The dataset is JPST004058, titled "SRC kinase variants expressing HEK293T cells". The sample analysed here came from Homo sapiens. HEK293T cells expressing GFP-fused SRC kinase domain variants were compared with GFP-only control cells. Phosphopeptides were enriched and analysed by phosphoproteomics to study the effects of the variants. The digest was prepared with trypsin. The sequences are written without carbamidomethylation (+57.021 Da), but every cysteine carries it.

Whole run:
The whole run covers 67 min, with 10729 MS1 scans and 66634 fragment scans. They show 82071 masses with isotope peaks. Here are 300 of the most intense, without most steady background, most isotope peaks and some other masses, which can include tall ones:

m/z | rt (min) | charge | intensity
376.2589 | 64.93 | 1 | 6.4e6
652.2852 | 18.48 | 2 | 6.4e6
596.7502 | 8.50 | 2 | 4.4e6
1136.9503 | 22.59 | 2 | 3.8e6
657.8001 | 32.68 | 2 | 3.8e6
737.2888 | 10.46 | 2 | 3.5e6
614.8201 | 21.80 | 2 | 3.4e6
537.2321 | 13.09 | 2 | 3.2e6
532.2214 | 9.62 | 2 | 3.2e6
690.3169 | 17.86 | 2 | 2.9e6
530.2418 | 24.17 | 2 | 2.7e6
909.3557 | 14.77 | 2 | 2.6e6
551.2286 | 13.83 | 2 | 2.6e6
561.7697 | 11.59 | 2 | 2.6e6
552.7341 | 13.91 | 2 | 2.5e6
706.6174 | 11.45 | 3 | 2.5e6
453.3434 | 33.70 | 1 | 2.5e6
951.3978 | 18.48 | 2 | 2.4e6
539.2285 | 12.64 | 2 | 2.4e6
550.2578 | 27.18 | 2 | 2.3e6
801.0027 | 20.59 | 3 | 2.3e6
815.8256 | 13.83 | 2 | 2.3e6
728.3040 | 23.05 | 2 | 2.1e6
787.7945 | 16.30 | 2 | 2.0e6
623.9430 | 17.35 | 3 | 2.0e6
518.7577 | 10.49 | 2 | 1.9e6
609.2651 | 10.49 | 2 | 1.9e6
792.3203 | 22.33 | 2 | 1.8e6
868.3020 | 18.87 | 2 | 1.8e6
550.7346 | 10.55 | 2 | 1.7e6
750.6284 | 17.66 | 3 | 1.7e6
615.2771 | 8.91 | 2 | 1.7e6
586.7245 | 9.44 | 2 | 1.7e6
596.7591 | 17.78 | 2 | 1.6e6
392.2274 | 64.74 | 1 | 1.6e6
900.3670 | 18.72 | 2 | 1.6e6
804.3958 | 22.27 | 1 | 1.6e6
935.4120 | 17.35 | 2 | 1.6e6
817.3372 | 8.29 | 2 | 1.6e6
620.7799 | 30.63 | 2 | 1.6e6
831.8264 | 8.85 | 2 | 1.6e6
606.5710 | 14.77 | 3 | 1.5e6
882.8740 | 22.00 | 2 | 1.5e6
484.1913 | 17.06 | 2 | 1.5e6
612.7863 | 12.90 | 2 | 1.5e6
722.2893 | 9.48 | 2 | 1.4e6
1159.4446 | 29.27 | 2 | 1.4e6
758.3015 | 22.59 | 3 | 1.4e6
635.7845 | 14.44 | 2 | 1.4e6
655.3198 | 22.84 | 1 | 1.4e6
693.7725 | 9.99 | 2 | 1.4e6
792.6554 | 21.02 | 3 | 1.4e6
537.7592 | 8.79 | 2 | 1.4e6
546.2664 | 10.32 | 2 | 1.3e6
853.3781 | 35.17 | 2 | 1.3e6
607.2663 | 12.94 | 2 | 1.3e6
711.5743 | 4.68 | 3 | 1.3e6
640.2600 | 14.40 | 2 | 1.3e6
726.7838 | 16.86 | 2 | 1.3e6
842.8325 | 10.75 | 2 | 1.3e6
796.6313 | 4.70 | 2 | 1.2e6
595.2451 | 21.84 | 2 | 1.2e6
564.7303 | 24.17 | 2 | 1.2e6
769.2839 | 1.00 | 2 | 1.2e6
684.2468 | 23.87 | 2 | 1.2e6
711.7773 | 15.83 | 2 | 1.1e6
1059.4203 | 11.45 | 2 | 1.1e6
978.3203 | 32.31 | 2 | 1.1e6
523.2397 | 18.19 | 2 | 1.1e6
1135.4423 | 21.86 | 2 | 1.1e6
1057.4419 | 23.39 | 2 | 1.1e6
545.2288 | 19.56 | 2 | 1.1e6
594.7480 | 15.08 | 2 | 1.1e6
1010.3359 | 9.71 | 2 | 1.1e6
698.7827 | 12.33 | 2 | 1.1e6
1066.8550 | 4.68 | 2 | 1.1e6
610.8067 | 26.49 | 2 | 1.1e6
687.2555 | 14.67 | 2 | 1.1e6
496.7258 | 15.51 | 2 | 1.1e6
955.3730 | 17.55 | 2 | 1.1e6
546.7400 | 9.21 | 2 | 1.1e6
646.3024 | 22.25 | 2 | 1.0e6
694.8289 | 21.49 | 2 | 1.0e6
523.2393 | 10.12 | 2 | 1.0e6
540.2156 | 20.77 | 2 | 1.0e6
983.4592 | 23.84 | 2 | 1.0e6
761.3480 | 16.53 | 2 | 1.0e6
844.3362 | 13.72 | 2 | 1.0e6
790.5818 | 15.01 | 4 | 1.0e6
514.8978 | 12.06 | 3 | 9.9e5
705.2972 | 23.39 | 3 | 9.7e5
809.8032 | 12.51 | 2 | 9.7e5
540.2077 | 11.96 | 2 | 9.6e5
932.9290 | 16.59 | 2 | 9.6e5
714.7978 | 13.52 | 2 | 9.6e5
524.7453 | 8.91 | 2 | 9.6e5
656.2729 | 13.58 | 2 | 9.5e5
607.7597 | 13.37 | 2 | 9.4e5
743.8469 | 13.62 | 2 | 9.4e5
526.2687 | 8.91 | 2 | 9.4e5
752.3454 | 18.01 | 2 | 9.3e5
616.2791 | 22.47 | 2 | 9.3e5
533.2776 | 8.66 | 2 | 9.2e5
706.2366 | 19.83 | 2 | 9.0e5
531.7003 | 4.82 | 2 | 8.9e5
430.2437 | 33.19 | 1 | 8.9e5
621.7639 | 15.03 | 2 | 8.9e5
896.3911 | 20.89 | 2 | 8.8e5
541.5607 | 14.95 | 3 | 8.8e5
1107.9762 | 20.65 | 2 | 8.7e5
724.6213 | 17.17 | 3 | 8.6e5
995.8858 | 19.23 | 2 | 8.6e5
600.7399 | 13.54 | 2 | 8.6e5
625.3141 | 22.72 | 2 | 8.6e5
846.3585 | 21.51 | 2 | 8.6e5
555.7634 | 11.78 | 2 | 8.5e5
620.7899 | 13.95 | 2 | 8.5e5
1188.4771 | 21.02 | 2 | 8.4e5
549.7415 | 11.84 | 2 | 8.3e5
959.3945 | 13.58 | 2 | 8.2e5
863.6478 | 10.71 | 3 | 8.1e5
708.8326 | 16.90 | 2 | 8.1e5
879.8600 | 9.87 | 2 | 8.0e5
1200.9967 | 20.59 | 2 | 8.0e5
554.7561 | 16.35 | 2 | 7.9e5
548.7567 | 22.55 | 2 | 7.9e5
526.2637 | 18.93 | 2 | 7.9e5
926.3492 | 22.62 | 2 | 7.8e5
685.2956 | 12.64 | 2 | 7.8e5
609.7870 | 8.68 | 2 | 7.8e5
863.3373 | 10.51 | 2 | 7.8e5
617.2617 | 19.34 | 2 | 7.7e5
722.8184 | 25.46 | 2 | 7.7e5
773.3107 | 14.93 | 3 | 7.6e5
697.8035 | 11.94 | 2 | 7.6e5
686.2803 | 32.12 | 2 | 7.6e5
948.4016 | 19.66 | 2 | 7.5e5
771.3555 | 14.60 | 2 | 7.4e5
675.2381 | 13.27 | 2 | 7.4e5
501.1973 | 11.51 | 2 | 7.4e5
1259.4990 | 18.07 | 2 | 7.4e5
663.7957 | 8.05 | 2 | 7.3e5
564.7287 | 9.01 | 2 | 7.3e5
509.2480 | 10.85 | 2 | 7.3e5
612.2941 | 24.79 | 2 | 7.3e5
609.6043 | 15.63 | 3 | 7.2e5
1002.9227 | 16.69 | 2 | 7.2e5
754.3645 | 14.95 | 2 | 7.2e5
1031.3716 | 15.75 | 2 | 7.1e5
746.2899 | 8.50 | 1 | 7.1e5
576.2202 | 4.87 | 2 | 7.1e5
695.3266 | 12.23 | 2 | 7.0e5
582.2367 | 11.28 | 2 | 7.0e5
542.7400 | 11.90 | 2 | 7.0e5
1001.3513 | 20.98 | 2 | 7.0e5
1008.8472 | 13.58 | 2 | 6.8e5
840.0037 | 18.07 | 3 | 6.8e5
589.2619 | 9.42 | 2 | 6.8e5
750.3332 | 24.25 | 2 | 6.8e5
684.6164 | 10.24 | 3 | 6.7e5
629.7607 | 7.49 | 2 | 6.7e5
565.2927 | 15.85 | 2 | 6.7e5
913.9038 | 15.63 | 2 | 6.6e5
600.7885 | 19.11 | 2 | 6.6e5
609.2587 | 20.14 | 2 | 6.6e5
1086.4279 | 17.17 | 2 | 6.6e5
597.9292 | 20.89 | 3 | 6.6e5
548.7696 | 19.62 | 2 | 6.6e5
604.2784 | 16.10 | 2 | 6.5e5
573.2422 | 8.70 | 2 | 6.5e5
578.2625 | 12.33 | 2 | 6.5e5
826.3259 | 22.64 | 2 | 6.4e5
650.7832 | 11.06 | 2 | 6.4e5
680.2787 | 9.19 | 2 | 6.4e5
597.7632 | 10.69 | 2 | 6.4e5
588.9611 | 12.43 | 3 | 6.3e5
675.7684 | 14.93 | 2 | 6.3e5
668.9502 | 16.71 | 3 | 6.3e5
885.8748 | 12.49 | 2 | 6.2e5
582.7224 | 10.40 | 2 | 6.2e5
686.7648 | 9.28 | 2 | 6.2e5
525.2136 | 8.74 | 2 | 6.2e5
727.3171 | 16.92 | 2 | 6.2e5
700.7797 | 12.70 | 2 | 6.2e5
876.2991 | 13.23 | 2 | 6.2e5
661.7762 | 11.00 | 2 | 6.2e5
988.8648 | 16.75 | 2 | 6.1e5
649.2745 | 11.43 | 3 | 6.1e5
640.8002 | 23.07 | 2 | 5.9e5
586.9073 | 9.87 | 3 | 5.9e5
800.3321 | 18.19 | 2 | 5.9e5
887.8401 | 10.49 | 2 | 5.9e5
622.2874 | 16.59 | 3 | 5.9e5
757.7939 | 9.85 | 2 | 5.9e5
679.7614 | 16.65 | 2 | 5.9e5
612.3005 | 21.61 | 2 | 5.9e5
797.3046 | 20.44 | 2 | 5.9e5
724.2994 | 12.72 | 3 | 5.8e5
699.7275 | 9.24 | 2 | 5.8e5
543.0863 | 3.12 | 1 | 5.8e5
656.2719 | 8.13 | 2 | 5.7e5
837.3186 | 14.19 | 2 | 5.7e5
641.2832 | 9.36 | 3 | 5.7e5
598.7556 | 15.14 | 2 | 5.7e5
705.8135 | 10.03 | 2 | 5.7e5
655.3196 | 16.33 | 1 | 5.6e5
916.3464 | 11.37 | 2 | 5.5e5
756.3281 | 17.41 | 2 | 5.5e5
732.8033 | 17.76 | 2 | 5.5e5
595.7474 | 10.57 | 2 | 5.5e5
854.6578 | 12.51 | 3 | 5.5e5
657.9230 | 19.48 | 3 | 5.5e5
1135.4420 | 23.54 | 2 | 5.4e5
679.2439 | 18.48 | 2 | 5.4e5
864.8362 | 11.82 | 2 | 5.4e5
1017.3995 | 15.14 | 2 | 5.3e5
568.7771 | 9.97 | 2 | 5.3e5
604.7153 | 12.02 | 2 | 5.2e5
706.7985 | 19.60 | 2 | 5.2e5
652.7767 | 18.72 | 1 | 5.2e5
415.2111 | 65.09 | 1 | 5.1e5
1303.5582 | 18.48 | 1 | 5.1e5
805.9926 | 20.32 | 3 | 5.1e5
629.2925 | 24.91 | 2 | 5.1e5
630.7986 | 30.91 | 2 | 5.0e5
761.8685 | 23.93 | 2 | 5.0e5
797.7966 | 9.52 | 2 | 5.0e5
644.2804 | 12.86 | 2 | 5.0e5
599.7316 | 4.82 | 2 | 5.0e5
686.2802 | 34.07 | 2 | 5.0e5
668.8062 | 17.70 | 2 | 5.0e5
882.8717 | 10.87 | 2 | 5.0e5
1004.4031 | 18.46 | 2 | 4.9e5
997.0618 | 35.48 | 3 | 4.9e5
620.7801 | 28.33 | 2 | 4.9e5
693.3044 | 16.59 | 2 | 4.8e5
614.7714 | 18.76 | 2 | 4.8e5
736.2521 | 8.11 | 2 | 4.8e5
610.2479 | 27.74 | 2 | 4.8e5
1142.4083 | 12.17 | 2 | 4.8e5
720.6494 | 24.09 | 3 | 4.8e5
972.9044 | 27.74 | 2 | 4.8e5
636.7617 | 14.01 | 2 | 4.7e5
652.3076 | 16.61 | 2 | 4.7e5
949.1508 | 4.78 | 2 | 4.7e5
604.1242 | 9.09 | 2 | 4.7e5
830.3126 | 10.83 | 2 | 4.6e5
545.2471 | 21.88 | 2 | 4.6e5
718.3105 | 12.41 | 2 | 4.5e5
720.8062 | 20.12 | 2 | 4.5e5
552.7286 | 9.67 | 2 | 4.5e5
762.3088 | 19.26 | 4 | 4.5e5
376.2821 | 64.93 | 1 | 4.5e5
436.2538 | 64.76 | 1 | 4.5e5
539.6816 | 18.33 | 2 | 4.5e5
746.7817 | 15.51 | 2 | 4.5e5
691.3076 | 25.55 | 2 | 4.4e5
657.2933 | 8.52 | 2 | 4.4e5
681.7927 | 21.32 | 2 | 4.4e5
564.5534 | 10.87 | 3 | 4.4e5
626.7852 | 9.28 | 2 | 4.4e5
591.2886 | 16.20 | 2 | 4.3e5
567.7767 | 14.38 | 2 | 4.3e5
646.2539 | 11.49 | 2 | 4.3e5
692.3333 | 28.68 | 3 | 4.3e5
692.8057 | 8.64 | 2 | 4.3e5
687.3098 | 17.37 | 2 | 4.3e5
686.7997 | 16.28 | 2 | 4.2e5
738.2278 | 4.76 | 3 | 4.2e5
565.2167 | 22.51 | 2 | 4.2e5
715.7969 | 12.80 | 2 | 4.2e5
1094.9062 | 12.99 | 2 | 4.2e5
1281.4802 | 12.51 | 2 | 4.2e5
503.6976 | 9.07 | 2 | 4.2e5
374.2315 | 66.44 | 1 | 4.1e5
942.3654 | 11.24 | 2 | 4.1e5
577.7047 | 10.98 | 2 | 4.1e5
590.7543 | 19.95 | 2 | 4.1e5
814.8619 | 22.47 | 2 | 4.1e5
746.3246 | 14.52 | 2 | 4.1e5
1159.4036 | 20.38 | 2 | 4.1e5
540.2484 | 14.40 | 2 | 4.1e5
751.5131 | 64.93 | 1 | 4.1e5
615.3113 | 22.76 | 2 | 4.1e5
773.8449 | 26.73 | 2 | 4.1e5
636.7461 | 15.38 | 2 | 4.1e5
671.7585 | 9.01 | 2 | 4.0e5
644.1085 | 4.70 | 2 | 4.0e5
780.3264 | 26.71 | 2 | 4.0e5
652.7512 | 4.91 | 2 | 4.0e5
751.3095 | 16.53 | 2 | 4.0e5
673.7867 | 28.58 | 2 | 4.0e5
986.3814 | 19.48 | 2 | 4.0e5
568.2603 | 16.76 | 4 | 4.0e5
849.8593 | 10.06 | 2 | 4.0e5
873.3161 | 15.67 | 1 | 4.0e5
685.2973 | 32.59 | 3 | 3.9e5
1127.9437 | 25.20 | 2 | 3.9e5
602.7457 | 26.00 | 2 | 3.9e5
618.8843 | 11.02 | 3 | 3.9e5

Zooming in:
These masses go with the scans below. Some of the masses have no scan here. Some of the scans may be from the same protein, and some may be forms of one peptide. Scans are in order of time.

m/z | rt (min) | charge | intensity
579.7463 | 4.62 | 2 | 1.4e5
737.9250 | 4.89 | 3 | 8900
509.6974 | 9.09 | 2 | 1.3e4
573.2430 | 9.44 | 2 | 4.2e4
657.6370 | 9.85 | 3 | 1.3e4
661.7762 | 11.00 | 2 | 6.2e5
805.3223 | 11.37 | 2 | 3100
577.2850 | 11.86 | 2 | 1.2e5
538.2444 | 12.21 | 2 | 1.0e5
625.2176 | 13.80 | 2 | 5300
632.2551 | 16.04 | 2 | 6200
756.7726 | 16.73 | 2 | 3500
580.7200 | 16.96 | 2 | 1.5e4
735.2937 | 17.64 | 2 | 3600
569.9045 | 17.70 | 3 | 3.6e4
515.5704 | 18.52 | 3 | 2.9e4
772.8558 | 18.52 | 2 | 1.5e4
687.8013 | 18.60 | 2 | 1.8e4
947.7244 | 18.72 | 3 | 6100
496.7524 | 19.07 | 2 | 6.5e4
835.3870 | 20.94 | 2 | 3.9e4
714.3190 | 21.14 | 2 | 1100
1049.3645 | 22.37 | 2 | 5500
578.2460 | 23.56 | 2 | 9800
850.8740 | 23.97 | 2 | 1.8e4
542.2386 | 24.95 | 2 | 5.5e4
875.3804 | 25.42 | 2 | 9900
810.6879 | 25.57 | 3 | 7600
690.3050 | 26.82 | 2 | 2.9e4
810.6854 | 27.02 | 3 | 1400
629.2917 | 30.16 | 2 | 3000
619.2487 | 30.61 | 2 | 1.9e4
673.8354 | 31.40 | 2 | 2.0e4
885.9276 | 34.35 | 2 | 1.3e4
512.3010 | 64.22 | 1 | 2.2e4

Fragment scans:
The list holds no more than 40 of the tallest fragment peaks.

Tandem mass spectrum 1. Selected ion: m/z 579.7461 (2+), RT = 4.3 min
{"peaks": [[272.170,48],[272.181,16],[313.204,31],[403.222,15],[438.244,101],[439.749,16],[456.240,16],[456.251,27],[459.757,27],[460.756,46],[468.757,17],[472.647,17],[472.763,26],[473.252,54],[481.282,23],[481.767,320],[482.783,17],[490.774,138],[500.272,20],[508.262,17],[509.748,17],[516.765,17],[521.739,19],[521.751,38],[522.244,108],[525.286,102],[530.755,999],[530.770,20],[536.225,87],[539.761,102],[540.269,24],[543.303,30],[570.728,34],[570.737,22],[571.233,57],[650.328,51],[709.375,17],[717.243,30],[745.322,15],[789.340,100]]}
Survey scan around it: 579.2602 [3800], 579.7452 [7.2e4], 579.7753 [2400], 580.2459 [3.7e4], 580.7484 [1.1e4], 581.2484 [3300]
Proposed peptide: GYS[Phospho]PHQHPR (0.55); else GY[Phospho]SPHQHPR (0.05)
The doubt is over which residue is modified.
Protein: Protein Shroom2 (SHROOM2, Q13796), if the peptide is right
Peak labels under the best match: 530.76 (precursor-H3PO4^2), 789.34 (b7-H3PO4), 571.23 (precursor-NH3^2), 272.17 (y2), 570.74 (precursor-H2O^2)

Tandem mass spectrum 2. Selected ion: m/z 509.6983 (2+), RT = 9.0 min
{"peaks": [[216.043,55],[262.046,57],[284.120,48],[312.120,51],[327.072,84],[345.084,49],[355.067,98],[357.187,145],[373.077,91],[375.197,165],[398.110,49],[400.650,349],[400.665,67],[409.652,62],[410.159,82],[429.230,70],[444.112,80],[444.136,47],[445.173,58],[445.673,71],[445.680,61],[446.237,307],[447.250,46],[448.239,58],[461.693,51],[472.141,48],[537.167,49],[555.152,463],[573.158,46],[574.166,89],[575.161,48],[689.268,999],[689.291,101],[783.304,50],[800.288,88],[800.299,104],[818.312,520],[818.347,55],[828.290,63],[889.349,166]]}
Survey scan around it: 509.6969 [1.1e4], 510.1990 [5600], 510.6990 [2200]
Proposed peptide: EAEY[Phospho]AEAR (0.99)
Protein: SUZ RNA-binding domain-containing (SZRD1, Q7Z422)
Peak labels: 689.27 (y5), 818.31 (y6), 555.15 (b4-H2O), 400.65 (y6-H2O^2), 446.24 (y4), 889.35 (y7), 375.20 (y3), 357.19 (y3-H2O), 800.30 (y6-H2O), 355.07 (internal EY[Phospho]-H2O), 373.08 (internal EY[Phospho]), 409.65 (y6^2), 445.17 (y7^2), 216.04 (imm(Y(ph))), 312.12 (b3-H2O), 345.08 (internal EY[Phospho]-CO), 573.16 (b4)

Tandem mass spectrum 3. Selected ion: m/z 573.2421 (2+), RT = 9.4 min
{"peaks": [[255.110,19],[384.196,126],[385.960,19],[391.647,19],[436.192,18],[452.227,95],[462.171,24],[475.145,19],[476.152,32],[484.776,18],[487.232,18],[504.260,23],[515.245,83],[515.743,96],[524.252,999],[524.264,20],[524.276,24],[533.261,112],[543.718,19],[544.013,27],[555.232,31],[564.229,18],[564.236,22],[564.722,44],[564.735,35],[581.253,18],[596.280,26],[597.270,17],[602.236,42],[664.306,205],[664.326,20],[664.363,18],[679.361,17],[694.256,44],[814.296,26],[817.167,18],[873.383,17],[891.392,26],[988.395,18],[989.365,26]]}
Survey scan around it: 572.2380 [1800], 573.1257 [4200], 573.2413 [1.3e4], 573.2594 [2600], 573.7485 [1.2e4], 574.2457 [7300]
Proposed peptide: RSAS[Phospho]PDYNR (0.90); else RS[Phospho]ASPDYNR (0.05)
The doubt is over which residue is modified.
Protein: E3 ubiquitin-protein ligase TRIP12 (TRIP12, Q14669)
Peak labels under the best match: 524.25 (precursor-H3PO4^2), 664.31 (y5), 384.20 (b4-H3PO4), 452.23 (y3), 564.72 (precursor-NH3^2), 694.26 (b6), 596.28 (b6-H3PO4), 989.37 (y8), 891.39 (y8-H3PO4), 564.24 (precursor-H2O^2), 873.38 (b8-H3PO4)

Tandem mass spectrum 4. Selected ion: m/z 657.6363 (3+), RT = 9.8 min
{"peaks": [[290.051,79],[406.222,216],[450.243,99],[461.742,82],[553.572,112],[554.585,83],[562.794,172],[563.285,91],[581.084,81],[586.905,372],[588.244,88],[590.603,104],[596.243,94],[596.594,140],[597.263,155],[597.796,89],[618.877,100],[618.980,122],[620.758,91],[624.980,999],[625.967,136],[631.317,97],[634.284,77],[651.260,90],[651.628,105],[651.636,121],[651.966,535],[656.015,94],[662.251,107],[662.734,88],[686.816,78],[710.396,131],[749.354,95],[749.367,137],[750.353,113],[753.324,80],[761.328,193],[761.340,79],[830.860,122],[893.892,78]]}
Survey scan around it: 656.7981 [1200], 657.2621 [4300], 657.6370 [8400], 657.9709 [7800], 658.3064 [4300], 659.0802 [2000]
Proposed peptide: ALQHTES[Phospho]PSETNKPHSK (0.75); else ALQHT[Phospho]ESPSETNKPHSK (0.10)
The doubt is over which residue is modified.
Protein: E3 ubiquitin-protein ligase TRIP12 (TRIP12, Q14669)
Peak labels under the best match: 624.98 (precursor-H3PO4^3), 651.97 (precursor-NH3^3), 406.22 (y7^2), 761.33 (y13^2), 562.79 (y10^2), 710.40 (y6), 651.64 (precursor-H2O^3), 553.57 (y14^3), 450.24 (b4), 749.35 (b7-H3PO4), 461.74 (y8-H2O^2), 893.89 (y15^2)

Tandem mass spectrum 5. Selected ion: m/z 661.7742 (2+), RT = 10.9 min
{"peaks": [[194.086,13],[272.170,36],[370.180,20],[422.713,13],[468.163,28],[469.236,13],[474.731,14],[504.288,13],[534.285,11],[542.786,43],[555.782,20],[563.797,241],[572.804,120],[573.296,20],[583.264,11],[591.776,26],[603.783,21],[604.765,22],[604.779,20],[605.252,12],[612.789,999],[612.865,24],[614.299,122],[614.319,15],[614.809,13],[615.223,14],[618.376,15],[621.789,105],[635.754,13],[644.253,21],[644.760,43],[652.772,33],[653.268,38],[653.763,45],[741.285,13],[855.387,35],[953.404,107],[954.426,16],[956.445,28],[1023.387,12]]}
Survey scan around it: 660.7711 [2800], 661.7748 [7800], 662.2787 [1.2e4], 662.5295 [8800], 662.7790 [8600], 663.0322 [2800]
Proposed peptide: SRGS[Phospho]PRYS[Phospho]PR (0.25); else S[Phospho]RGSPRYS[Phospho]PR (0.20); else SRGS[Phospho]PRY[Phospho]SPR (0.10)
The doubt is over which residue is modified.
Protein: Serine/arginine-rich splicing factor 1 (SRSF1, Q07955), if the peptide is right
Peak labels under the best match: 612.79 (precursor-H3PO4^2), 953.40 (b8-H3PO4), 653.27 (precursor-NH3^2), 272.17 (y2), 855.39 (y6), 652.77 (precursor-H2O^2), 468.16 (b4), 370.18 (b4-H3PO4)

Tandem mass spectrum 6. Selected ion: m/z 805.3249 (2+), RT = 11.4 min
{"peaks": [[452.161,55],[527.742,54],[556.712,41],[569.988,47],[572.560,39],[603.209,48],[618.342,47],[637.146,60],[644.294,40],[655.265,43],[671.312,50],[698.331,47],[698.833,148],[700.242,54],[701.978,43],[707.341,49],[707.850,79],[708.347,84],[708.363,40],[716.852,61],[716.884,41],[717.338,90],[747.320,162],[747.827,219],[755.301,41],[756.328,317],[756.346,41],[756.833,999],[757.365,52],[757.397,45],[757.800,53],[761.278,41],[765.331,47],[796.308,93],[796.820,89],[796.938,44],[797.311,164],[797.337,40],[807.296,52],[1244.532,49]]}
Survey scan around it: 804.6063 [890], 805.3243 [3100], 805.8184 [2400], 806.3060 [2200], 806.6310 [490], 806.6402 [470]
Proposed peptide: GRAS[Phospho]PGGVSTSSS[Phospho]DGK (0.20); else GRAS[Phospho]PGGVSTSS[Phospho]SDGK (0.10); else GRAS[Phospho]PGGVS[Phospho]TSSSDGK (0.10); else GRAS[Phospho]PGGVSTS[Phospho]SSDGK (0.10)
The doubt is over which residue is modified.
Protein: Atrophin-1 (ATN1, P54259), if the peptide is right
Peak labels under the best match: 756.33 (precursor-H3PO4^2), 796.31 (precursor-H2O^2), 452.16 (b4), 761.28 (y7)

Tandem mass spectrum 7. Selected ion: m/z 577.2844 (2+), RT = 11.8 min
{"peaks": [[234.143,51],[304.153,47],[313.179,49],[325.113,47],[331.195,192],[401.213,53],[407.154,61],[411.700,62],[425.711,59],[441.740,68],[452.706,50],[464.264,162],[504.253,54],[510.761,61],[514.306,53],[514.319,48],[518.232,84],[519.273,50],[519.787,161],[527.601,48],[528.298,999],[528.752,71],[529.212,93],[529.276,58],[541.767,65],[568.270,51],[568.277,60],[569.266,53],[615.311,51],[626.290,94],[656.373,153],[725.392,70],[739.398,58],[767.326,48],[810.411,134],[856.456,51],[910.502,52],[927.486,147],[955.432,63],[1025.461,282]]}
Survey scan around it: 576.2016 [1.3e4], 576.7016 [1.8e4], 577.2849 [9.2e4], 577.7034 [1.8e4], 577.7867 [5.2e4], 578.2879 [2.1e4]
Proposed peptide: AGGSAALSPS[Phospho]KK (0.55); else AGGSAALS[Phospho]PSKK (0.35)
The doubt is over which residue is modified.
Protein: Histone H1.10 (H1-10, Q92522)
Peak labels under the best match: 528.30 (precursor-H3PO4^2), 464.26 (y10-H3PO4^2), 810.41 (y7), 626.29 (y5), 541.77 (y11^2), 568.28 (precursor-H2O^2), 504.25 (y10-H2O^2), 615.31 (b8)

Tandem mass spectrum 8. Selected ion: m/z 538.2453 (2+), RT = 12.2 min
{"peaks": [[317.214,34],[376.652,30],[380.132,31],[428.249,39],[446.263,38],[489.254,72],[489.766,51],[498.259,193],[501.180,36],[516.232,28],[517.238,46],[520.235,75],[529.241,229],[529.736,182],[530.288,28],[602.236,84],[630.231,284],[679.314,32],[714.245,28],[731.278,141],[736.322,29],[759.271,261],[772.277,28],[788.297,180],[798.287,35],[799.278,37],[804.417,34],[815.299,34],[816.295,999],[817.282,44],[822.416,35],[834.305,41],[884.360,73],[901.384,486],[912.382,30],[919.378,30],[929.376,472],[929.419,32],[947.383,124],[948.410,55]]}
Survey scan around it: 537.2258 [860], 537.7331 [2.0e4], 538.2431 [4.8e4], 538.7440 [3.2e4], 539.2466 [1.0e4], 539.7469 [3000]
Proposed peptide: RTY[Phospho]EEGLK (0.98)
Protein: Stress-induced-phosphoprotein 1 (STIP1, P31948)
Peak labels: 816.30 (b6), 901.38 (y7-H2O), 929.38 (b7), 630.23 (b4), 759.27 (b5), 529.24 (precursor-H2O^2), 529.74 (precursor-NH3^2), 788.30 (a6), 731.28 (a5), 602.24 (a4), 489.25 (precursor-H3PO4^2), 428.25 (y4-H2O), 446.26 (y4), 799.28 (b6-NH3), 501.18 (b3), 798.29 (b6-H2O), 317.21 (y3), 380.13 (b5^2), 919.38 (y7)

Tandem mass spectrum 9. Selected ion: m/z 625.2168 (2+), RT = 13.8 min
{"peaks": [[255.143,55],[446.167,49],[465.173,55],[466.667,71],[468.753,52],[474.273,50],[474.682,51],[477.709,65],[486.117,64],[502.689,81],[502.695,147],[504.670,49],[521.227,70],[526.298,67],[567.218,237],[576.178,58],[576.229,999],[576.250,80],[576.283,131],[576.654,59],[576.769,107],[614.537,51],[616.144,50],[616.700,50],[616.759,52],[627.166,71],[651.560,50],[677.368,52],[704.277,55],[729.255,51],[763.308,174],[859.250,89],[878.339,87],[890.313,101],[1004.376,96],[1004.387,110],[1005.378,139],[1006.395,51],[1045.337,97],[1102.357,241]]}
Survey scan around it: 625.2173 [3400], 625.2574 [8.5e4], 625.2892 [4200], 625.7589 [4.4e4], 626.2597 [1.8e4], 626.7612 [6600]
Proposed peptide: FGS[Phospho]DNEEEDK (0.99)
Protein: Elongation factor 1-delta (EEF1D, P29692)
Peak labels: 576.23 (precursor-H3PO4^2), 1102.36 (y9), 763.31 (y6), 502.70 (y9-H3PO4^2), 890.31 (b8-H3PO4), 1045.34 (y8), 1004.38 (y9-H3PO4), 859.25 (b7), 878.34 (y7), 616.70 (precursor-NH3^2)

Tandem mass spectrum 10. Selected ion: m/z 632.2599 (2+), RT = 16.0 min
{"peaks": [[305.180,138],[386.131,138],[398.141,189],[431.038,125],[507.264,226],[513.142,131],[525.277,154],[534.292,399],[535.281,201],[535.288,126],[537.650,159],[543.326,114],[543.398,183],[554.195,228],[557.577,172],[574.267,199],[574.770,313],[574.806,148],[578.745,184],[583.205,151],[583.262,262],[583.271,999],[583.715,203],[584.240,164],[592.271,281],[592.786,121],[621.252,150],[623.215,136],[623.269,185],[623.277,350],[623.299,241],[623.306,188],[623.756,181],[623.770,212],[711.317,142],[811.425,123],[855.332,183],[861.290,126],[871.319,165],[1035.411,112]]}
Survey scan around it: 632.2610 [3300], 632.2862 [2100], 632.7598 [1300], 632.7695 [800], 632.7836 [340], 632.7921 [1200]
Proposed peptide: TRS[Phospho]ES[Phospho]PASLR (0.30); else T[Phospho]RSES[Phospho]PASLR (0.25)
The doubt is over which residue is modified.
Protein: Isoform 8 of DNA (cytosine-5)-methyltransferase 3B (DNMT3B, Q9UBC3-8), if the peptide is right
Peak labels under the best match: 583.27 (precursor-H3PO4^2), 554.20 (b4), 623.76 (precursor-NH3^2), 623.22 (b5-H3PO4), 543.33 (y5)

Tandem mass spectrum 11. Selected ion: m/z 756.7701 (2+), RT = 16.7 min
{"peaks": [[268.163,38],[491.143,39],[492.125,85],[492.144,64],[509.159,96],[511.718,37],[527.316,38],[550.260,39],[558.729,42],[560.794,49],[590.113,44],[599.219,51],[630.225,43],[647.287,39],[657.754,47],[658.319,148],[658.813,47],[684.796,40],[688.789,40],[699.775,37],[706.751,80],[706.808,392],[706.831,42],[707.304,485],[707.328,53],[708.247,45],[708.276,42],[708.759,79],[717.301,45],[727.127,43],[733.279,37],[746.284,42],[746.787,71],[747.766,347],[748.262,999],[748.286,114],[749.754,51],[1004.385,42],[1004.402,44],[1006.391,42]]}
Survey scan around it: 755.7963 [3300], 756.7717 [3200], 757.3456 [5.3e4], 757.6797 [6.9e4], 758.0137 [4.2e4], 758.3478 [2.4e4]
Proposed peptide: QHY[Phospho]PY[Phospho]GGPYDR (0.45); else QHY[Phospho]PYGGPY[Phospho]DR (0.15)
The doubt is over which residue is modified.
Protein: AT-rich interactive domain-containing protein 1A (ARID1A, O14497), if the peptide is right
Peak labels under the best match: 748.26 (precursor-NH3^2), 747.77 (precursor-H2O^2), 509.16 (b3), 492.13 (b3-NH3), 1004.39 (y8), 550.26 (y4), 491.14 (b3-H2O), 647.29 (y6-NH3)

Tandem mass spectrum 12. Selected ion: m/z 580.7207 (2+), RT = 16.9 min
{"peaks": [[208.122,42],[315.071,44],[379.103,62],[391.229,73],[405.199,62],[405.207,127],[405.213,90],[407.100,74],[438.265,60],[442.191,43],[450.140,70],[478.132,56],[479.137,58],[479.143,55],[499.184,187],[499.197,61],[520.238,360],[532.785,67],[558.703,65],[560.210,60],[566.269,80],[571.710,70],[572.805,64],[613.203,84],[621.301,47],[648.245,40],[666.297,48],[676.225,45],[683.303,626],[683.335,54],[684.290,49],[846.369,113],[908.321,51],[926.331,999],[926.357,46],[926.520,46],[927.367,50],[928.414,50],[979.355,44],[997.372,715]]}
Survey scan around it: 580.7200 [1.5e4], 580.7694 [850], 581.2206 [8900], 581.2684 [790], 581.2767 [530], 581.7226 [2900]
Proposed peptide: YAY[Phospho]YDTER (0.99)
Protein: Eukaryotic translation initiation factor 3 subunit F (EIF3F, O00303)
Peak labels: 926.33 (y6), 997.37 (y7), 683.30 (y5), 520.24 (y4), 499.18 (y7^2), 405.21 (y3), 407.10 (internal Y[Phospho]Y), 450.14 (a3), 571.71 (precursor-H2O^2), 379.10 (internal Y[Phospho]Y-CO), 478.13 (b3), 908.32 (y6-H2O), 979.36 (y7-H2O)

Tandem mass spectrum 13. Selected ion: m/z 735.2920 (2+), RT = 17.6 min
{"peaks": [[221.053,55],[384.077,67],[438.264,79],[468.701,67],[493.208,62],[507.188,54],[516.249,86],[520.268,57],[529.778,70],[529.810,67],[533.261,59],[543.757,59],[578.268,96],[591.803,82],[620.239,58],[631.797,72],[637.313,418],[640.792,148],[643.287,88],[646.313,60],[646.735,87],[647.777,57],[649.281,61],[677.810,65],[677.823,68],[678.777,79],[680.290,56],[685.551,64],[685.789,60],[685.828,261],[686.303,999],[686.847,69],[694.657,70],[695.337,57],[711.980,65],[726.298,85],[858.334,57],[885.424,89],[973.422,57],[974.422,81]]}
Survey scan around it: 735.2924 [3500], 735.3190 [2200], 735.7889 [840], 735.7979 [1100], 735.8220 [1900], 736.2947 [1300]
Proposed peptide: SES[Phospho]LSNCS[Phospho]IGKK (0.45); else SES[Phospho]LS[Phospho]NCSIGKK (0.20); else S[Phospho]ESLSNCS[Phospho]IGKK (0.15); else S[Phospho]ESLS[Phospho]NCSIGKK (0.10)
The doubt is over which residue is modified.
Protein: Ankyrin repeat and SAM domain-containing protein 1A (ANKS1A, Q92625)
Peak labels under the best match: 686.30 (precursor-H3PO4^2), 578.27 (y10-H3PO4^2), 726.30 (precursor-H2O^2), 384.08 (b3), 543.76 (y9^2), 973.42 (y8)

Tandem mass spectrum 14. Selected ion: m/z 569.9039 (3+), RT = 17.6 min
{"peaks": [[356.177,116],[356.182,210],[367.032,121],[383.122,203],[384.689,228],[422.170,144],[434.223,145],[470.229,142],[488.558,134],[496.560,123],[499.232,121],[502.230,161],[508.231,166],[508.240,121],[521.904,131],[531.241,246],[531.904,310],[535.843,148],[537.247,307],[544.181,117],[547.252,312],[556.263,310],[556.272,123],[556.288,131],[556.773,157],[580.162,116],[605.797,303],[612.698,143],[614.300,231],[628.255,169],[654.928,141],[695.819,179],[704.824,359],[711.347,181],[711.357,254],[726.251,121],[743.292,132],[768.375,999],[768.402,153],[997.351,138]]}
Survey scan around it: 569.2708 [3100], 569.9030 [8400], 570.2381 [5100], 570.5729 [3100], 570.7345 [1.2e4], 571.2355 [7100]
Proposed peptide: SNS[Phospho]EVEDVGPTSHNR (0.80); else S[Phospho]NSEVEDVGPTSHNR (0.15)
The doubt is over which residue is modified.
Protein: Probable ATP-dependent RNA helicase DDX10 (DDX10, Q13206)
Peak labels under the best match: 768.38 (y7), 704.82 (y13-H3PO4^2), 547.25 (y10-H2O^2), 556.26 (y10^2), 537.25 (precursor-H3PO4^3), 605.80 (y11^2), 711.36 (y6), 614.30 (y5), 384.69 (y7^2), 356.18 (y6^2), 628.26 (b6-H3PO4), 434.22 (y8^2), 997.35 (b9), 743.29 (b7-H3PO4), 580.16 (b5-NH3)

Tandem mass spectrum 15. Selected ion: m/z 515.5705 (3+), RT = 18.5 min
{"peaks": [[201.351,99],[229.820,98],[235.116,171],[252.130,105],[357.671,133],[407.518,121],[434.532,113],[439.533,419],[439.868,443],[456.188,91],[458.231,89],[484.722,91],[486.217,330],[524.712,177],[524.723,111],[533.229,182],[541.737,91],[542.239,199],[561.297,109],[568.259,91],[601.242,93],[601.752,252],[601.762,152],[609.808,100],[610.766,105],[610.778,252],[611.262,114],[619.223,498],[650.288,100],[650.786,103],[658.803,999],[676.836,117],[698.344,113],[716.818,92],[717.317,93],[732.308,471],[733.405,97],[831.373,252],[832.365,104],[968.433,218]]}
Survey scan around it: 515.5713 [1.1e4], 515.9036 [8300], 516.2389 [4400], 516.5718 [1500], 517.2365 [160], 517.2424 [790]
Proposed peptide: LDPHNHVLY[Phospho]SNR (0.98)
Protein: Stress-induced-phosphoprotein 1 (STIP1, P31948)
Peak labels: 658.80 (y10^2), 619.22 (y4), 732.31 (y5), 439.87 (y10^3+i), 439.53 (y10^3), 486.22 (internal PHNH), 831.37 (y6), 968.43 (y7), 533.23 (y8-NH3^2), 601.76 (y9-NH3^2), 357.67 (b6^2), 650.79 (y10-NH3^2+i), 650.29 (y10-NH3^2), 456.19 (internal VLY[Phospho]), 541.74 (y8^2), 484.72 (y7^2)

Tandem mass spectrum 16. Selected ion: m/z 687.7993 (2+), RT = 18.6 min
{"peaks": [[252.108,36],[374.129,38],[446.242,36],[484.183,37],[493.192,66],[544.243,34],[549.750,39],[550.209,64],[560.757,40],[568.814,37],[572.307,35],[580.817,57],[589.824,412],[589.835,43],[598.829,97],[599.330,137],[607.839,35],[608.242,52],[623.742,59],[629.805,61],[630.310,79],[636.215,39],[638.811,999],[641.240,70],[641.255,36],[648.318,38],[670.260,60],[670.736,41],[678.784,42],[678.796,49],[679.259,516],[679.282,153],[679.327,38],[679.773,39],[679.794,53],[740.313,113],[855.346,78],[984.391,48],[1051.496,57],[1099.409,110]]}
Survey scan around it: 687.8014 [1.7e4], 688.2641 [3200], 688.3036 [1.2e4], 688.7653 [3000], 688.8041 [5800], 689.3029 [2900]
Proposed peptide: no confident match

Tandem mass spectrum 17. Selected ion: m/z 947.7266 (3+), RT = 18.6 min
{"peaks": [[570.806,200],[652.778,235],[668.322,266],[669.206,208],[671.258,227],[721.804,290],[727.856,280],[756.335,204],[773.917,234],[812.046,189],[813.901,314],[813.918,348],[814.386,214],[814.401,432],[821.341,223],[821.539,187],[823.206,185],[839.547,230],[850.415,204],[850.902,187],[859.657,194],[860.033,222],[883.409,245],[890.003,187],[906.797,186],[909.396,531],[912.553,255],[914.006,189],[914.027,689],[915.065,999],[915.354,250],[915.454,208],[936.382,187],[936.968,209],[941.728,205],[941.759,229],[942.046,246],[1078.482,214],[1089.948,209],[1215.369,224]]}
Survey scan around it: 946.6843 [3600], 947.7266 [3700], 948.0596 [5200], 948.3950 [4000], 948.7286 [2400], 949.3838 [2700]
Proposed peptide: S[Phospho]HSGTS[Phospho]PDNTAPPPPPPRPQPSHS[Phospho]R (0.15); else S[Phospho]HSGTS[Phospho]PDNTAPPPPPPRPQPS[Phospho]HSR (0.15); else S[Phospho]HS[Phospho]GTSPDNTAPPPPPPRPQPSHS[Phospho]R (0.05); else S[Phospho]HS[Phospho]GTSPDNTAPPPPPPRPQPS[Phospho]HSR (0.05)
The doubt is over which residue is modified.
Protein: RalBP1-associated Eps domain-containing protein 1 (REPS1, Q96D71), if the peptide is right
Peak labels under the best match: 915.07 (precursor-H3PO4^3), 814.40 (y14^2+i), 813.90 (y14^2), 668.32 (y11^2), 942.05 (precursor-NH3^3), 1215.37 (b11), 1089.95 (b20^2), 941.73 (precursor-H2O^3), 570.81 (y10-H3PO4^2)

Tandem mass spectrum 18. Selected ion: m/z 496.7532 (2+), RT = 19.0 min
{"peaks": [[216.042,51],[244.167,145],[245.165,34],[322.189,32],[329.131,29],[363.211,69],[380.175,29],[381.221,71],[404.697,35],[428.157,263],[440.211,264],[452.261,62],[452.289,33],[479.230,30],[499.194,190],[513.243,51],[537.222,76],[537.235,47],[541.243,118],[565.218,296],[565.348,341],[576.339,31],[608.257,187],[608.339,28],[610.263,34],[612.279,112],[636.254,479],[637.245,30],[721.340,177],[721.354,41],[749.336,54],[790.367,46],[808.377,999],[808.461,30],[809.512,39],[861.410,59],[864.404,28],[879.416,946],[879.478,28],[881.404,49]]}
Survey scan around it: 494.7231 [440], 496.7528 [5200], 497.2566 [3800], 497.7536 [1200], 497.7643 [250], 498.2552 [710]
Proposed peptide: LAY[Phospho]IAHPK (0.99)
Protein: Large ribosomal subunit protein eL29 (RPL29, P47914)
Peak labels: 808.38 (y6), 879.42 (y7), 565.35 (y5), 565.22 (internal Y[Phospho]IAH), 440.21 (y7^2), 428.16 (b3), 499.19 (internal AY[Phospho]IA), 721.34 (a6), 244.17 (y2), 541.24 (b4), 612.28 (b5), 381.22 (y3), 452.26 (y4), 749.34 (b6), 216.04 (imm(Y(ph))), 404.70 (y6^2), 322.19 (internal IAH)

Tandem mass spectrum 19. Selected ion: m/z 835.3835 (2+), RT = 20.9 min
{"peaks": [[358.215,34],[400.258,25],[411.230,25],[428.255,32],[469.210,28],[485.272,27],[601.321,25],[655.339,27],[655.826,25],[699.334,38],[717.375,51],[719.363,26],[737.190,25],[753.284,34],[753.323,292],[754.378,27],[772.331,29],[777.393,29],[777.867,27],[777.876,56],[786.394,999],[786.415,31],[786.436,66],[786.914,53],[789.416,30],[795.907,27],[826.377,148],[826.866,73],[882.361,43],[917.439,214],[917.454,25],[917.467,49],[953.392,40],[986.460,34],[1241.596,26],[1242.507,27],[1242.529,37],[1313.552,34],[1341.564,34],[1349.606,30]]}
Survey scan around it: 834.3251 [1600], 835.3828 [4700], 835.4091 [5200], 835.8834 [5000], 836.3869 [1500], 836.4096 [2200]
Proposed peptide: KIDAGTMAEPSAS[Phospho]PSK (0.70); else KIDAGTMAEPS[Phospho]ASPSK (0.15); else KIDAGTMAEPSASPS[Phospho]K (0.10)
The doubt is over which residue is modified.
Protein: Uncharacterized protein C9orf40 (C9orf40, Q8IXQ3)
Peak labels under the best match: 786.39 (precursor-H3PO4^2), 753.32 (y7), 917.44 (b9), 826.38 (precursor-H2O^2), 826.87 (precursor-NH3^2), 882.36 (y8), 953.39 (y9), 1313.55 (y13), 986.46 (y10-H3PO4), 428.26 (b4), 485.27 (b5), 1242.51 (y12), 655.34 (y7-H3PO4), 1241.60 (b13-H3PO4), 400.26 (a4), 411.23 (b4-NH3)

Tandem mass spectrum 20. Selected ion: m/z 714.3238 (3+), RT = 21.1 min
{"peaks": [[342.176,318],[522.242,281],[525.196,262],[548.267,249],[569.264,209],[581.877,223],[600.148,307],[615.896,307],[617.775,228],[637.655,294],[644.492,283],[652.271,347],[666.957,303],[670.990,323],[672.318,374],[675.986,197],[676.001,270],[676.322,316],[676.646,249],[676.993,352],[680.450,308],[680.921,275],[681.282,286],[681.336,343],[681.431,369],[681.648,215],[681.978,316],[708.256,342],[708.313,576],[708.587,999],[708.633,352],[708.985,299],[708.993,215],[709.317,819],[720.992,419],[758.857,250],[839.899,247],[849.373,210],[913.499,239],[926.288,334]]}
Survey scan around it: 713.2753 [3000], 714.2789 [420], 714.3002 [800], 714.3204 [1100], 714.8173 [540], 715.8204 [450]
Proposed peptide: not identified

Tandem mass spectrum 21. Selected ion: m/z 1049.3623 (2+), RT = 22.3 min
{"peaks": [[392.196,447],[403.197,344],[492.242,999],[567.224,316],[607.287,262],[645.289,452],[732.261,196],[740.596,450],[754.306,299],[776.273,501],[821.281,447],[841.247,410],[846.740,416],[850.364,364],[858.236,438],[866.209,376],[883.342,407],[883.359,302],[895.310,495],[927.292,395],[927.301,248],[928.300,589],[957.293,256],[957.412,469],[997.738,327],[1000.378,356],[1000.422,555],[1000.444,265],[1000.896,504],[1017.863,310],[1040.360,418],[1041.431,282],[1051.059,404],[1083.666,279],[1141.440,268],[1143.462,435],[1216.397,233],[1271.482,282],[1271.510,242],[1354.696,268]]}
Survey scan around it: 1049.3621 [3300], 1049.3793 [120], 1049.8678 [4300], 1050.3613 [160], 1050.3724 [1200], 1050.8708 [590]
Proposed peptide: MLGEDS[Phospho]DEEEEM[Oxidation]DTSER (0.90)
Protein: Kanadaptin (SLC4A1AP, Q9BWU0)
Peak labels: 492.24 (y4), 1040.36 (precursor-H2O^2), 883.34 (y7), 1000.38 (precursor-H3PO4^2), 754.31 (y6), 1141.44 (y9), 957.29 (b8), 927.30 (y15^2)

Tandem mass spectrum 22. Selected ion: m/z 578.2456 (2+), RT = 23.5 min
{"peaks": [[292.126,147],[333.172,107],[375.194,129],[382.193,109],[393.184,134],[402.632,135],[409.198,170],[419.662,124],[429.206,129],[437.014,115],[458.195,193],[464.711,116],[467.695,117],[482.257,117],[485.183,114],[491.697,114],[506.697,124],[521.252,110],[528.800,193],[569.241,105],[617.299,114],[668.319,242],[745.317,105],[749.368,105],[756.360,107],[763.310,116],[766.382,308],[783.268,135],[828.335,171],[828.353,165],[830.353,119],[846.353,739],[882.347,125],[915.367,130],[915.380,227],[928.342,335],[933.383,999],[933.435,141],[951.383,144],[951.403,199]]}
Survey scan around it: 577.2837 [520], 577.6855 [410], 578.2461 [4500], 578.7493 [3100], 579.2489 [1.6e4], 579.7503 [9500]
Proposed peptide: ARPSS[Phospho]PSTSW (0.50); else ARPS[Phospho]SPSTSW (0.05)
The doubt is over which residue is modified.
Protein: MAP7 domain-containing protein 1 (MAP7D1, Q3KQU3), if the peptide is right
Peak labels under the best match: 933.38 (b9-H2O), 846.35 (b8-H2O), 928.34 (y8), 766.38 (b8-H3PO4), 951.40 (b9), 292.13 (y2), 393.18 (y3), 830.35 (y8-H3PO4), 467.70 (b9-NH3^2), 763.31 (b7), 333.17 (b7-H3PO4^2), 569.24 (precursor-H2O^2), 745.32 (b7-H2O)

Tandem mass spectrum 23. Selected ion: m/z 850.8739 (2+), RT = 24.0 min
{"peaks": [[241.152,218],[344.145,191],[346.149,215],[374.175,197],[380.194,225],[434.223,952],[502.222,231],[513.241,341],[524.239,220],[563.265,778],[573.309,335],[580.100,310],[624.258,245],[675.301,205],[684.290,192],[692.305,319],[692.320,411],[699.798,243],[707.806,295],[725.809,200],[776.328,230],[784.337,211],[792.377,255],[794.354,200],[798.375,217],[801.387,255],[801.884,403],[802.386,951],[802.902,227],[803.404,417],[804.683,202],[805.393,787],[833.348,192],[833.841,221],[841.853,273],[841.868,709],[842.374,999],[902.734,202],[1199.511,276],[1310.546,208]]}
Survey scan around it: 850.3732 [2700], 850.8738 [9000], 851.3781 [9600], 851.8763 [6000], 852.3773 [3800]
Proposed peptide: NTASQNS[Phospho]ILEEGETK (0.90)
Protein: Disks large-associated protein 5 (DLGAP5, Q15398)
Peak labels: 842.37 (precursor-H2O^2+i), 434.22 (y4), 805.39 (y7), 563.27 (y5), 841.87 (precursor-H2O^2), 801.88 (precursor-H3PO4^2), 692.31 (y6), 707.81 (y12^2), 1199.51 (y10), 502.22 (b5), 798.38 (b8-H3PO4), 1310.55 (y11-NH3)

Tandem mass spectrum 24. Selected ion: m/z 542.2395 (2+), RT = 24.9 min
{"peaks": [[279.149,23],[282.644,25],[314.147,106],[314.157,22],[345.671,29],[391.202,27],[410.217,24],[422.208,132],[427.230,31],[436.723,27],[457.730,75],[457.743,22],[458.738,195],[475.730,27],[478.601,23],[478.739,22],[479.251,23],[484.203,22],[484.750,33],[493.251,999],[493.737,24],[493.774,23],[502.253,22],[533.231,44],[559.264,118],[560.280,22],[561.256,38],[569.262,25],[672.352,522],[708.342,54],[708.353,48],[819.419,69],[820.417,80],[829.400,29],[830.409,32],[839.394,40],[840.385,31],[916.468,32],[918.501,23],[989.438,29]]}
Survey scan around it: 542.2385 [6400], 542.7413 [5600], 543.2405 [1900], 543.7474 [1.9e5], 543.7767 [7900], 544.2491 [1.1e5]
Proposed peptide: S[Phospho]PFLHSGMK (0.99)
Protein: AT-rich interactive domain-containing protein 1A (ARID1A, O14497)
Peak labels: 493.25 (precursor-H3PO4^2), 672.35 (y6), 458.74 (y8^2), 422.21 (y4), 559.26 (y5), 314.15 (b3-H3PO4), 819.42 (y7), 708.34 (b7-H3PO4), 533.23 (precursor-H2O^2), 839.39 (b8-H3PO4), 916.47 (y8), 427.23 (b4-H3PO4), 410.22 (y7^2)

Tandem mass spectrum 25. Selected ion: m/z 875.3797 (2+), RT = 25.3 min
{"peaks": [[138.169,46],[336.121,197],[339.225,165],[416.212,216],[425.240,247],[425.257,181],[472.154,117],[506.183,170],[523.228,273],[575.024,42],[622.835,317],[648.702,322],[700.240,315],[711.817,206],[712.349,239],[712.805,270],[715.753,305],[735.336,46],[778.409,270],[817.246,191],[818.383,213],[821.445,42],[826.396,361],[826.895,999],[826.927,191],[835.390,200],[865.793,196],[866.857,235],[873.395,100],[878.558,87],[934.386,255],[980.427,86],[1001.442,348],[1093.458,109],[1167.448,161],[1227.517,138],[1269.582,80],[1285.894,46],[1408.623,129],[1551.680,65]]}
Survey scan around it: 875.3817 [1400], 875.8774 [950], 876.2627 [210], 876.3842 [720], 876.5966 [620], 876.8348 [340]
Proposed peptide: KLNS[Phospho]PEETAFQT[Phospho]PK (0.50); else KLNS[Phospho]PEET[Phospho]AFQTPK (0.10)
The doubt is over which residue is modified.
Protein: Nucleoporin NDC1 (NDC1, Q9BTX1), if the peptide is right
Peak labels under the best match: 826.40 (precursor-H3PO4^2), 1001.44 (y8), 523.23 (b4), 866.86 (precursor-NH3^2), 425.26 (b4-H3PO4), 1227.52 (y10), 1408.62 (b12-H3PO4)

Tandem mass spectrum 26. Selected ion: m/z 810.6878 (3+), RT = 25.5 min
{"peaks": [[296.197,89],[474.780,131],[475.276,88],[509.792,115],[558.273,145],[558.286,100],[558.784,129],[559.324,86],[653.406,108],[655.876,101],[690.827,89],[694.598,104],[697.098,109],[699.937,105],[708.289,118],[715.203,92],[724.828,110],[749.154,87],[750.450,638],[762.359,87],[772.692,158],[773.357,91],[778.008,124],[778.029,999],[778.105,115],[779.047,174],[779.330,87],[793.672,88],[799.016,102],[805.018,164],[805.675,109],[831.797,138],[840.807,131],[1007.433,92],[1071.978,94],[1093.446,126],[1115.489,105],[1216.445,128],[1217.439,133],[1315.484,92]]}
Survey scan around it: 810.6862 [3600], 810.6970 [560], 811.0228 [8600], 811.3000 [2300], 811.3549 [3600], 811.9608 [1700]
Proposed peptide: SNSQSDSHDEEVS[Phospho]PTPPNPVVK (0.85)
Protein: cAMP-dependent protein kinase type I-beta regulatory subunit (PRKAR1B, P31321)
Peak labels: 778.03 (precursor-H3PO4^3), 750.45 (y7), 805.02 (precursor-NH3^3), 558.27 (y10^2), 831.80 (b15-H2O^2), 1217.44 (b11+i), 474.78 (y9^2), 840.81 (b15^2), 1216.45 (b11), 653.41 (y6), 1007.43 (y18^2), 1315.48 (b12), 296.20 (internal PVV)

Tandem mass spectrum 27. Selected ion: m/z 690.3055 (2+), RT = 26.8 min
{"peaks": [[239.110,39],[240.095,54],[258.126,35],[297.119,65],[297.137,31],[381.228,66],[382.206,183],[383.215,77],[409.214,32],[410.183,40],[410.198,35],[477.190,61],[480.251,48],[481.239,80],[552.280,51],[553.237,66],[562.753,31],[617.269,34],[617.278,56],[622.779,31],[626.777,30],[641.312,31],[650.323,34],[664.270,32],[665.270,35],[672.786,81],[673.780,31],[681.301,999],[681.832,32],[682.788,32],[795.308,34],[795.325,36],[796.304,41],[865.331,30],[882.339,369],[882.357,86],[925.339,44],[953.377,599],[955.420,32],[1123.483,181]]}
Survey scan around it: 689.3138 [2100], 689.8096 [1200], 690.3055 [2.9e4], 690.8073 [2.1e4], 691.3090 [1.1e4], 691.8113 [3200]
Proposed peptide: QQGLASY[Phospho]DYVR (0.98)
Protein: Plectin (PLEC, Q15149)
Peak labels: 681.30 (precursor-H2O^2), 953.38 (y7), 882.34 (y6), 1123.48 (y9), 481.24 (b5-NH3), 553.24 (y9-H2O^2), 297.12 (b3-NH3), 477.19 (y7^2), 240.10 (b2-NH3), 552.28 (y4), 925.34 (b8-H2O), 617.27 (y10-H2O^2), 795.31 (y5), 641.31 (precursor-H3PO4^2)

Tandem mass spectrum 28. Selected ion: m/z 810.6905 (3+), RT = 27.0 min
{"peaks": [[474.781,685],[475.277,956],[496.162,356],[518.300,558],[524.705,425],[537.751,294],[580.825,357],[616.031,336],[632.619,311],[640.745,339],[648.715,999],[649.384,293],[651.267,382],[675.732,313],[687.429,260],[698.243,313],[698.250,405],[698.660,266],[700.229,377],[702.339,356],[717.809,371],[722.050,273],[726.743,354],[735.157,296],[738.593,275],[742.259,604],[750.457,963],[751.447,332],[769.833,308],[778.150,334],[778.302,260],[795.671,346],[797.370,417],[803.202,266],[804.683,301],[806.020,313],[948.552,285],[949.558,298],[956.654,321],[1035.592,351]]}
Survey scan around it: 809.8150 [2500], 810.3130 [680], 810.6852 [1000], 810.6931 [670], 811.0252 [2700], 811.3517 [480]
Proposed peptide: SNSQS[Phospho]DSHDEEVSPTPPNPVVK (0.20); else S[Phospho]NSQSDSHDEEVSPTPPNPVVK (0.15); else SNS[Phospho]QSDSHDEEVSPTPPNPVVK (0.10); else SNSQSDS[Phospho]HDEEVSPTPPNPVVK (0.10)
The doubt is over which residue is modified.
Protein: cAMP-dependent protein kinase type I-beta regulatory subunit (PRKAR1B, P31321), if the peptide is right
Peak labels under the best match: 648.72 (b11^2), 750.46 (y7), 474.78 (y9^2), 518.30 (y10^2), 1035.59 (y10), 698.24 (b12^2), 804.68 (precursor-H2O^3), 949.56 (y9+i), 948.55 (y9)

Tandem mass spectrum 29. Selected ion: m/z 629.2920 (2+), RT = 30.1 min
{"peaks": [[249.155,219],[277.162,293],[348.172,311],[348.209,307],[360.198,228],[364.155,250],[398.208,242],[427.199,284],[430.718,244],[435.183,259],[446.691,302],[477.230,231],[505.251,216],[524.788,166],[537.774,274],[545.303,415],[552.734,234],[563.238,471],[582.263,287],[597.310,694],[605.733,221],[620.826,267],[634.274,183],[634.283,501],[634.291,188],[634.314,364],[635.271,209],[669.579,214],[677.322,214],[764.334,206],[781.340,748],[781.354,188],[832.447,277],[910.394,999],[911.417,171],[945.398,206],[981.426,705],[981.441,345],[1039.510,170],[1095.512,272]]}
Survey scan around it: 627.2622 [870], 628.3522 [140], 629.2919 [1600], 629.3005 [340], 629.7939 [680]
Proposed peptide: not identified

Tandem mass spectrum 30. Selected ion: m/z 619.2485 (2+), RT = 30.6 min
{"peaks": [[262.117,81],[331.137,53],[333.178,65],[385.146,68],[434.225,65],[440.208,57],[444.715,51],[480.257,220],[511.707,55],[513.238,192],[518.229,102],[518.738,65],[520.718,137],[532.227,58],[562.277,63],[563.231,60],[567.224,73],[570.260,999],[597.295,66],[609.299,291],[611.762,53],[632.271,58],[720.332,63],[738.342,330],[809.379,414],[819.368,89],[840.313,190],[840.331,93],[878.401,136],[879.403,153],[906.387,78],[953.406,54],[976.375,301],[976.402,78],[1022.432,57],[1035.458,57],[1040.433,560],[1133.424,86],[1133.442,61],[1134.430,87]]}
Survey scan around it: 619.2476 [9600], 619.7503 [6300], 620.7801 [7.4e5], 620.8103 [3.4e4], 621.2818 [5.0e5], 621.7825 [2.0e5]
Proposed peptide: NFS[Phospho]AEEASFR (0.99)
Protein: Autophagy-related protein 2 homolog B (ATG2B, Q96BY7)
Peak labels: 570.26 (precursor-H3PO4^2), 809.38 (y7), 738.34 (y6), 976.38 (y8), 609.30 (y5), 480.26 (y4), 513.24 (y9-H3PO4^2), 879.40 (y8-H3PO4+i), 878.40 (y8-H3PO4), 262.12 (b2), 720.33 (y6-H2O), 331.14 (b3-H3PO4)

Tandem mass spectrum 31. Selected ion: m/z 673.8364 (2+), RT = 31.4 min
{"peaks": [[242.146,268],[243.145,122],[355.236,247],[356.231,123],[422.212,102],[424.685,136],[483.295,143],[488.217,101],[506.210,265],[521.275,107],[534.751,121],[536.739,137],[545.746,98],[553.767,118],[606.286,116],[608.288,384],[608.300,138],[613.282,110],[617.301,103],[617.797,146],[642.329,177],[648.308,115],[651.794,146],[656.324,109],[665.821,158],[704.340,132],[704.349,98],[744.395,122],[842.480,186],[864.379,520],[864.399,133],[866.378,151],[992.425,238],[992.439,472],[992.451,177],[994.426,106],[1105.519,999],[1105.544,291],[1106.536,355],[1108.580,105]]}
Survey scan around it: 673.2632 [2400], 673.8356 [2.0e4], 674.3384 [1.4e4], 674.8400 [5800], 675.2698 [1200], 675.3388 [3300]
Proposed peptide: LQIQCVVEDDK (0.99)
Protein: Elongation factor 1-delta (EEF1D, P29692) (or a close relative)
Peak labels: 1105.52 (y9), 864.38 (y7), 992.44 (y8), 608.29 (y10-H2O^2), 242.15 (b2), 506.21 (y4), 355.24 (b3), 483.30 (b4), 617.30 (y10^2), 488.22 (y8-NH3^2), 704.35 (y6)

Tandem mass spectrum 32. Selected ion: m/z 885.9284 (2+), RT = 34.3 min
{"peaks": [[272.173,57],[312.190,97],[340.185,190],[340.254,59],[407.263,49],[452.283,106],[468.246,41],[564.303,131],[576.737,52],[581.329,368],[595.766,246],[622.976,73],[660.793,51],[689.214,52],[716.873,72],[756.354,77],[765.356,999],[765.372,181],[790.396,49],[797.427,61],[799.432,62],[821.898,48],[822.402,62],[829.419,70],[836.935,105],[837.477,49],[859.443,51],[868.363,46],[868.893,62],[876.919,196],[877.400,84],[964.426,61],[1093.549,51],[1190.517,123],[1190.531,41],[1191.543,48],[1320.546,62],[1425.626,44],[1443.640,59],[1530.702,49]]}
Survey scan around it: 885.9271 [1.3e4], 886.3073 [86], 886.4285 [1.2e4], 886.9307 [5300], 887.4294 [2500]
Proposed peptide: QLPLEPES[Phospho]PSGQVGPR (0.75); else QLPLEPESPS[Phospho]GQVGPR (0.15)
The doubt is over which residue is modified.
Protein: MAP7 domain-containing protein 1 (MAP7D1, Q3KQU3)
Peak labels under the best match: 765.36 (y14^2), 581.33 (b5), 595.77 (y11^2), 876.92 (precursor-H2O^2), 340.19 (internal PLE), 564.30 (b5-NH3), 1190.52 (y11), 452.28 (b4), 836.94 (precursor-H3PO4^2), 756.35 (y14-H2O^2), 822.40 (y15^2+i), 797.43 (y8), 964.43 (y9), 272.17 (y2), 790.40 (b7-NH3), 821.90 (y15^2), 1425.63 (b13-NH3)

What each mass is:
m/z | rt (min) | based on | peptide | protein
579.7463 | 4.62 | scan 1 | GYS[Phospho]PHQHPR (uncertain) | SHROOM2, if the peptide is right
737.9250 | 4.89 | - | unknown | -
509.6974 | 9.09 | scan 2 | EAEY[Phospho]AEAR | SZRD1
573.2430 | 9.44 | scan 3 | RSAS[Phospho]PDYNR (site uncertain) | TRIP12
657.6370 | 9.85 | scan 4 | ALQHTES[Phospho]PSETNKPHSK (site uncertain) | TRIP12
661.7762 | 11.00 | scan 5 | SRGS[Phospho]PRYS[Phospho]PR (only a guess) | SRSF1, if the peptide is right
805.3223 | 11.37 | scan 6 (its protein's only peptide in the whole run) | GRAS[Phospho]PGGVSTSSS[Phospho]DGK (only a guess) | ATN1, if the peptide is right (rests on one peptide)
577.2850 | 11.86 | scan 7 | AGGSAALSPS[Phospho]KK (site uncertain) | H1-10
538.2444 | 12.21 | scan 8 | RTY[Phospho]EEGLK | STIP1
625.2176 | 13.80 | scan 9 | FGS[Phospho]DNEEEDK | EEF1D
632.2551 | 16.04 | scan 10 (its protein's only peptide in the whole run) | TRS[Phospho]ES[Phospho]PASLR (only a guess) | DNMT3B, if the peptide is right (rests on one peptide)
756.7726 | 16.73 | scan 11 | QHY[Phospho]PY[Phospho]GGPYDR (only a guess) | ARID1A, if the peptide is right
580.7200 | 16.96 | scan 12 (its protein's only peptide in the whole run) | YAY[Phospho]YDTER | EIF3F (rests on one peptide)
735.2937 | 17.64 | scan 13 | SES[Phospho]LSNCS[Phospho]IGKK (site uncertain) | ANKS1A
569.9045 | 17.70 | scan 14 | SNS[Phospho]EVEDVGPTSHNR (site uncertain) | DDX10
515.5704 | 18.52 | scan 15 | LDPHNHVLY[Phospho]SNR | STIP1
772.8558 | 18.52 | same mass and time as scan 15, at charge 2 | LDPHNHVLY[Phospho]SNR | STIP1
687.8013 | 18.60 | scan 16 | unknown | -
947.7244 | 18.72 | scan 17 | S[Phospho]HSGTS[Phospho]PDNTAPPPPPPRPQPSHS[Phospho]R (only a guess) | REPS1, if the peptide is right
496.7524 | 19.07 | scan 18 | LAY[Phospho]IAHPK | RPL29
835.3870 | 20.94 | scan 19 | KIDAGTMAEPSAS[Phospho]PSK (site uncertain) | C9orf40
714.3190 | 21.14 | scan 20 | unknown | -
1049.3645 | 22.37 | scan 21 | MLGEDS[Phospho]DEEEEM[Oxidation]DTSER | SLC4A1AP
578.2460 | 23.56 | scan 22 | ARPSS[Phospho]PSTSW (only a guess) | MAP7D1, if the peptide is right
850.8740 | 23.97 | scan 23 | NTASQNS[Phospho]ILEEGETK | DLGAP5
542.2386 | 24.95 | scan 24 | S[Phospho]PFLHSGMK | ARID1A
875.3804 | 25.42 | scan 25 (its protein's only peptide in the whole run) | KLNS[Phospho]PEETAFQT[Phospho]PK (uncertain) | NDC1, if the peptide is right (rests on one peptide)
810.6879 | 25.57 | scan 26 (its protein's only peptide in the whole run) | SNSQSDSHDEEVS[Phospho]PTPPNPVVK | PRKAR1B (rests on one peptide)
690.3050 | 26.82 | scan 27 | QQGLASY[Phospho]DYVR | PLEC
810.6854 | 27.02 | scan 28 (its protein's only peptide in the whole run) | SNSQS[Phospho]DSHDEEVSPTPPNPVVK (only a guess) | PRKAR1B, if the peptide is right (rests on one peptide)
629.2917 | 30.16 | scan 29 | unknown | -
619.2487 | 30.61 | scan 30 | NFS[Phospho]AEEASFR | ATG2B
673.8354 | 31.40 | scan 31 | LQIQCVVEDDK | EEF1D (or a close relative)
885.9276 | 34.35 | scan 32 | QLPLEPES[Phospho]PSGQVGPR (site uncertain) | MAP7D1
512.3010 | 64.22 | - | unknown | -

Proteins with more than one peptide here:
- Scans 3 and 4: 2 peptides of E3 ubiquitin-protein ligase TRIP12 (TRIP12, Q14669). These scans cover residues 74-82 and 94-110 of its 1992 residues.
- Scans 8 and 15: 2 peptides of Stress-induced-phosphoprotein 1 (STIP1, P31948). These scans cover residues 33-44 and 93-100 of its 543 residues.
- Scans 9 and 31: 2 peptides of Elongation factor 1-delta (EEF1D, P29692). These scans cover residues 160-169 and 243-253 of its 281 residues. 1 of the peptides could also come from a close relative.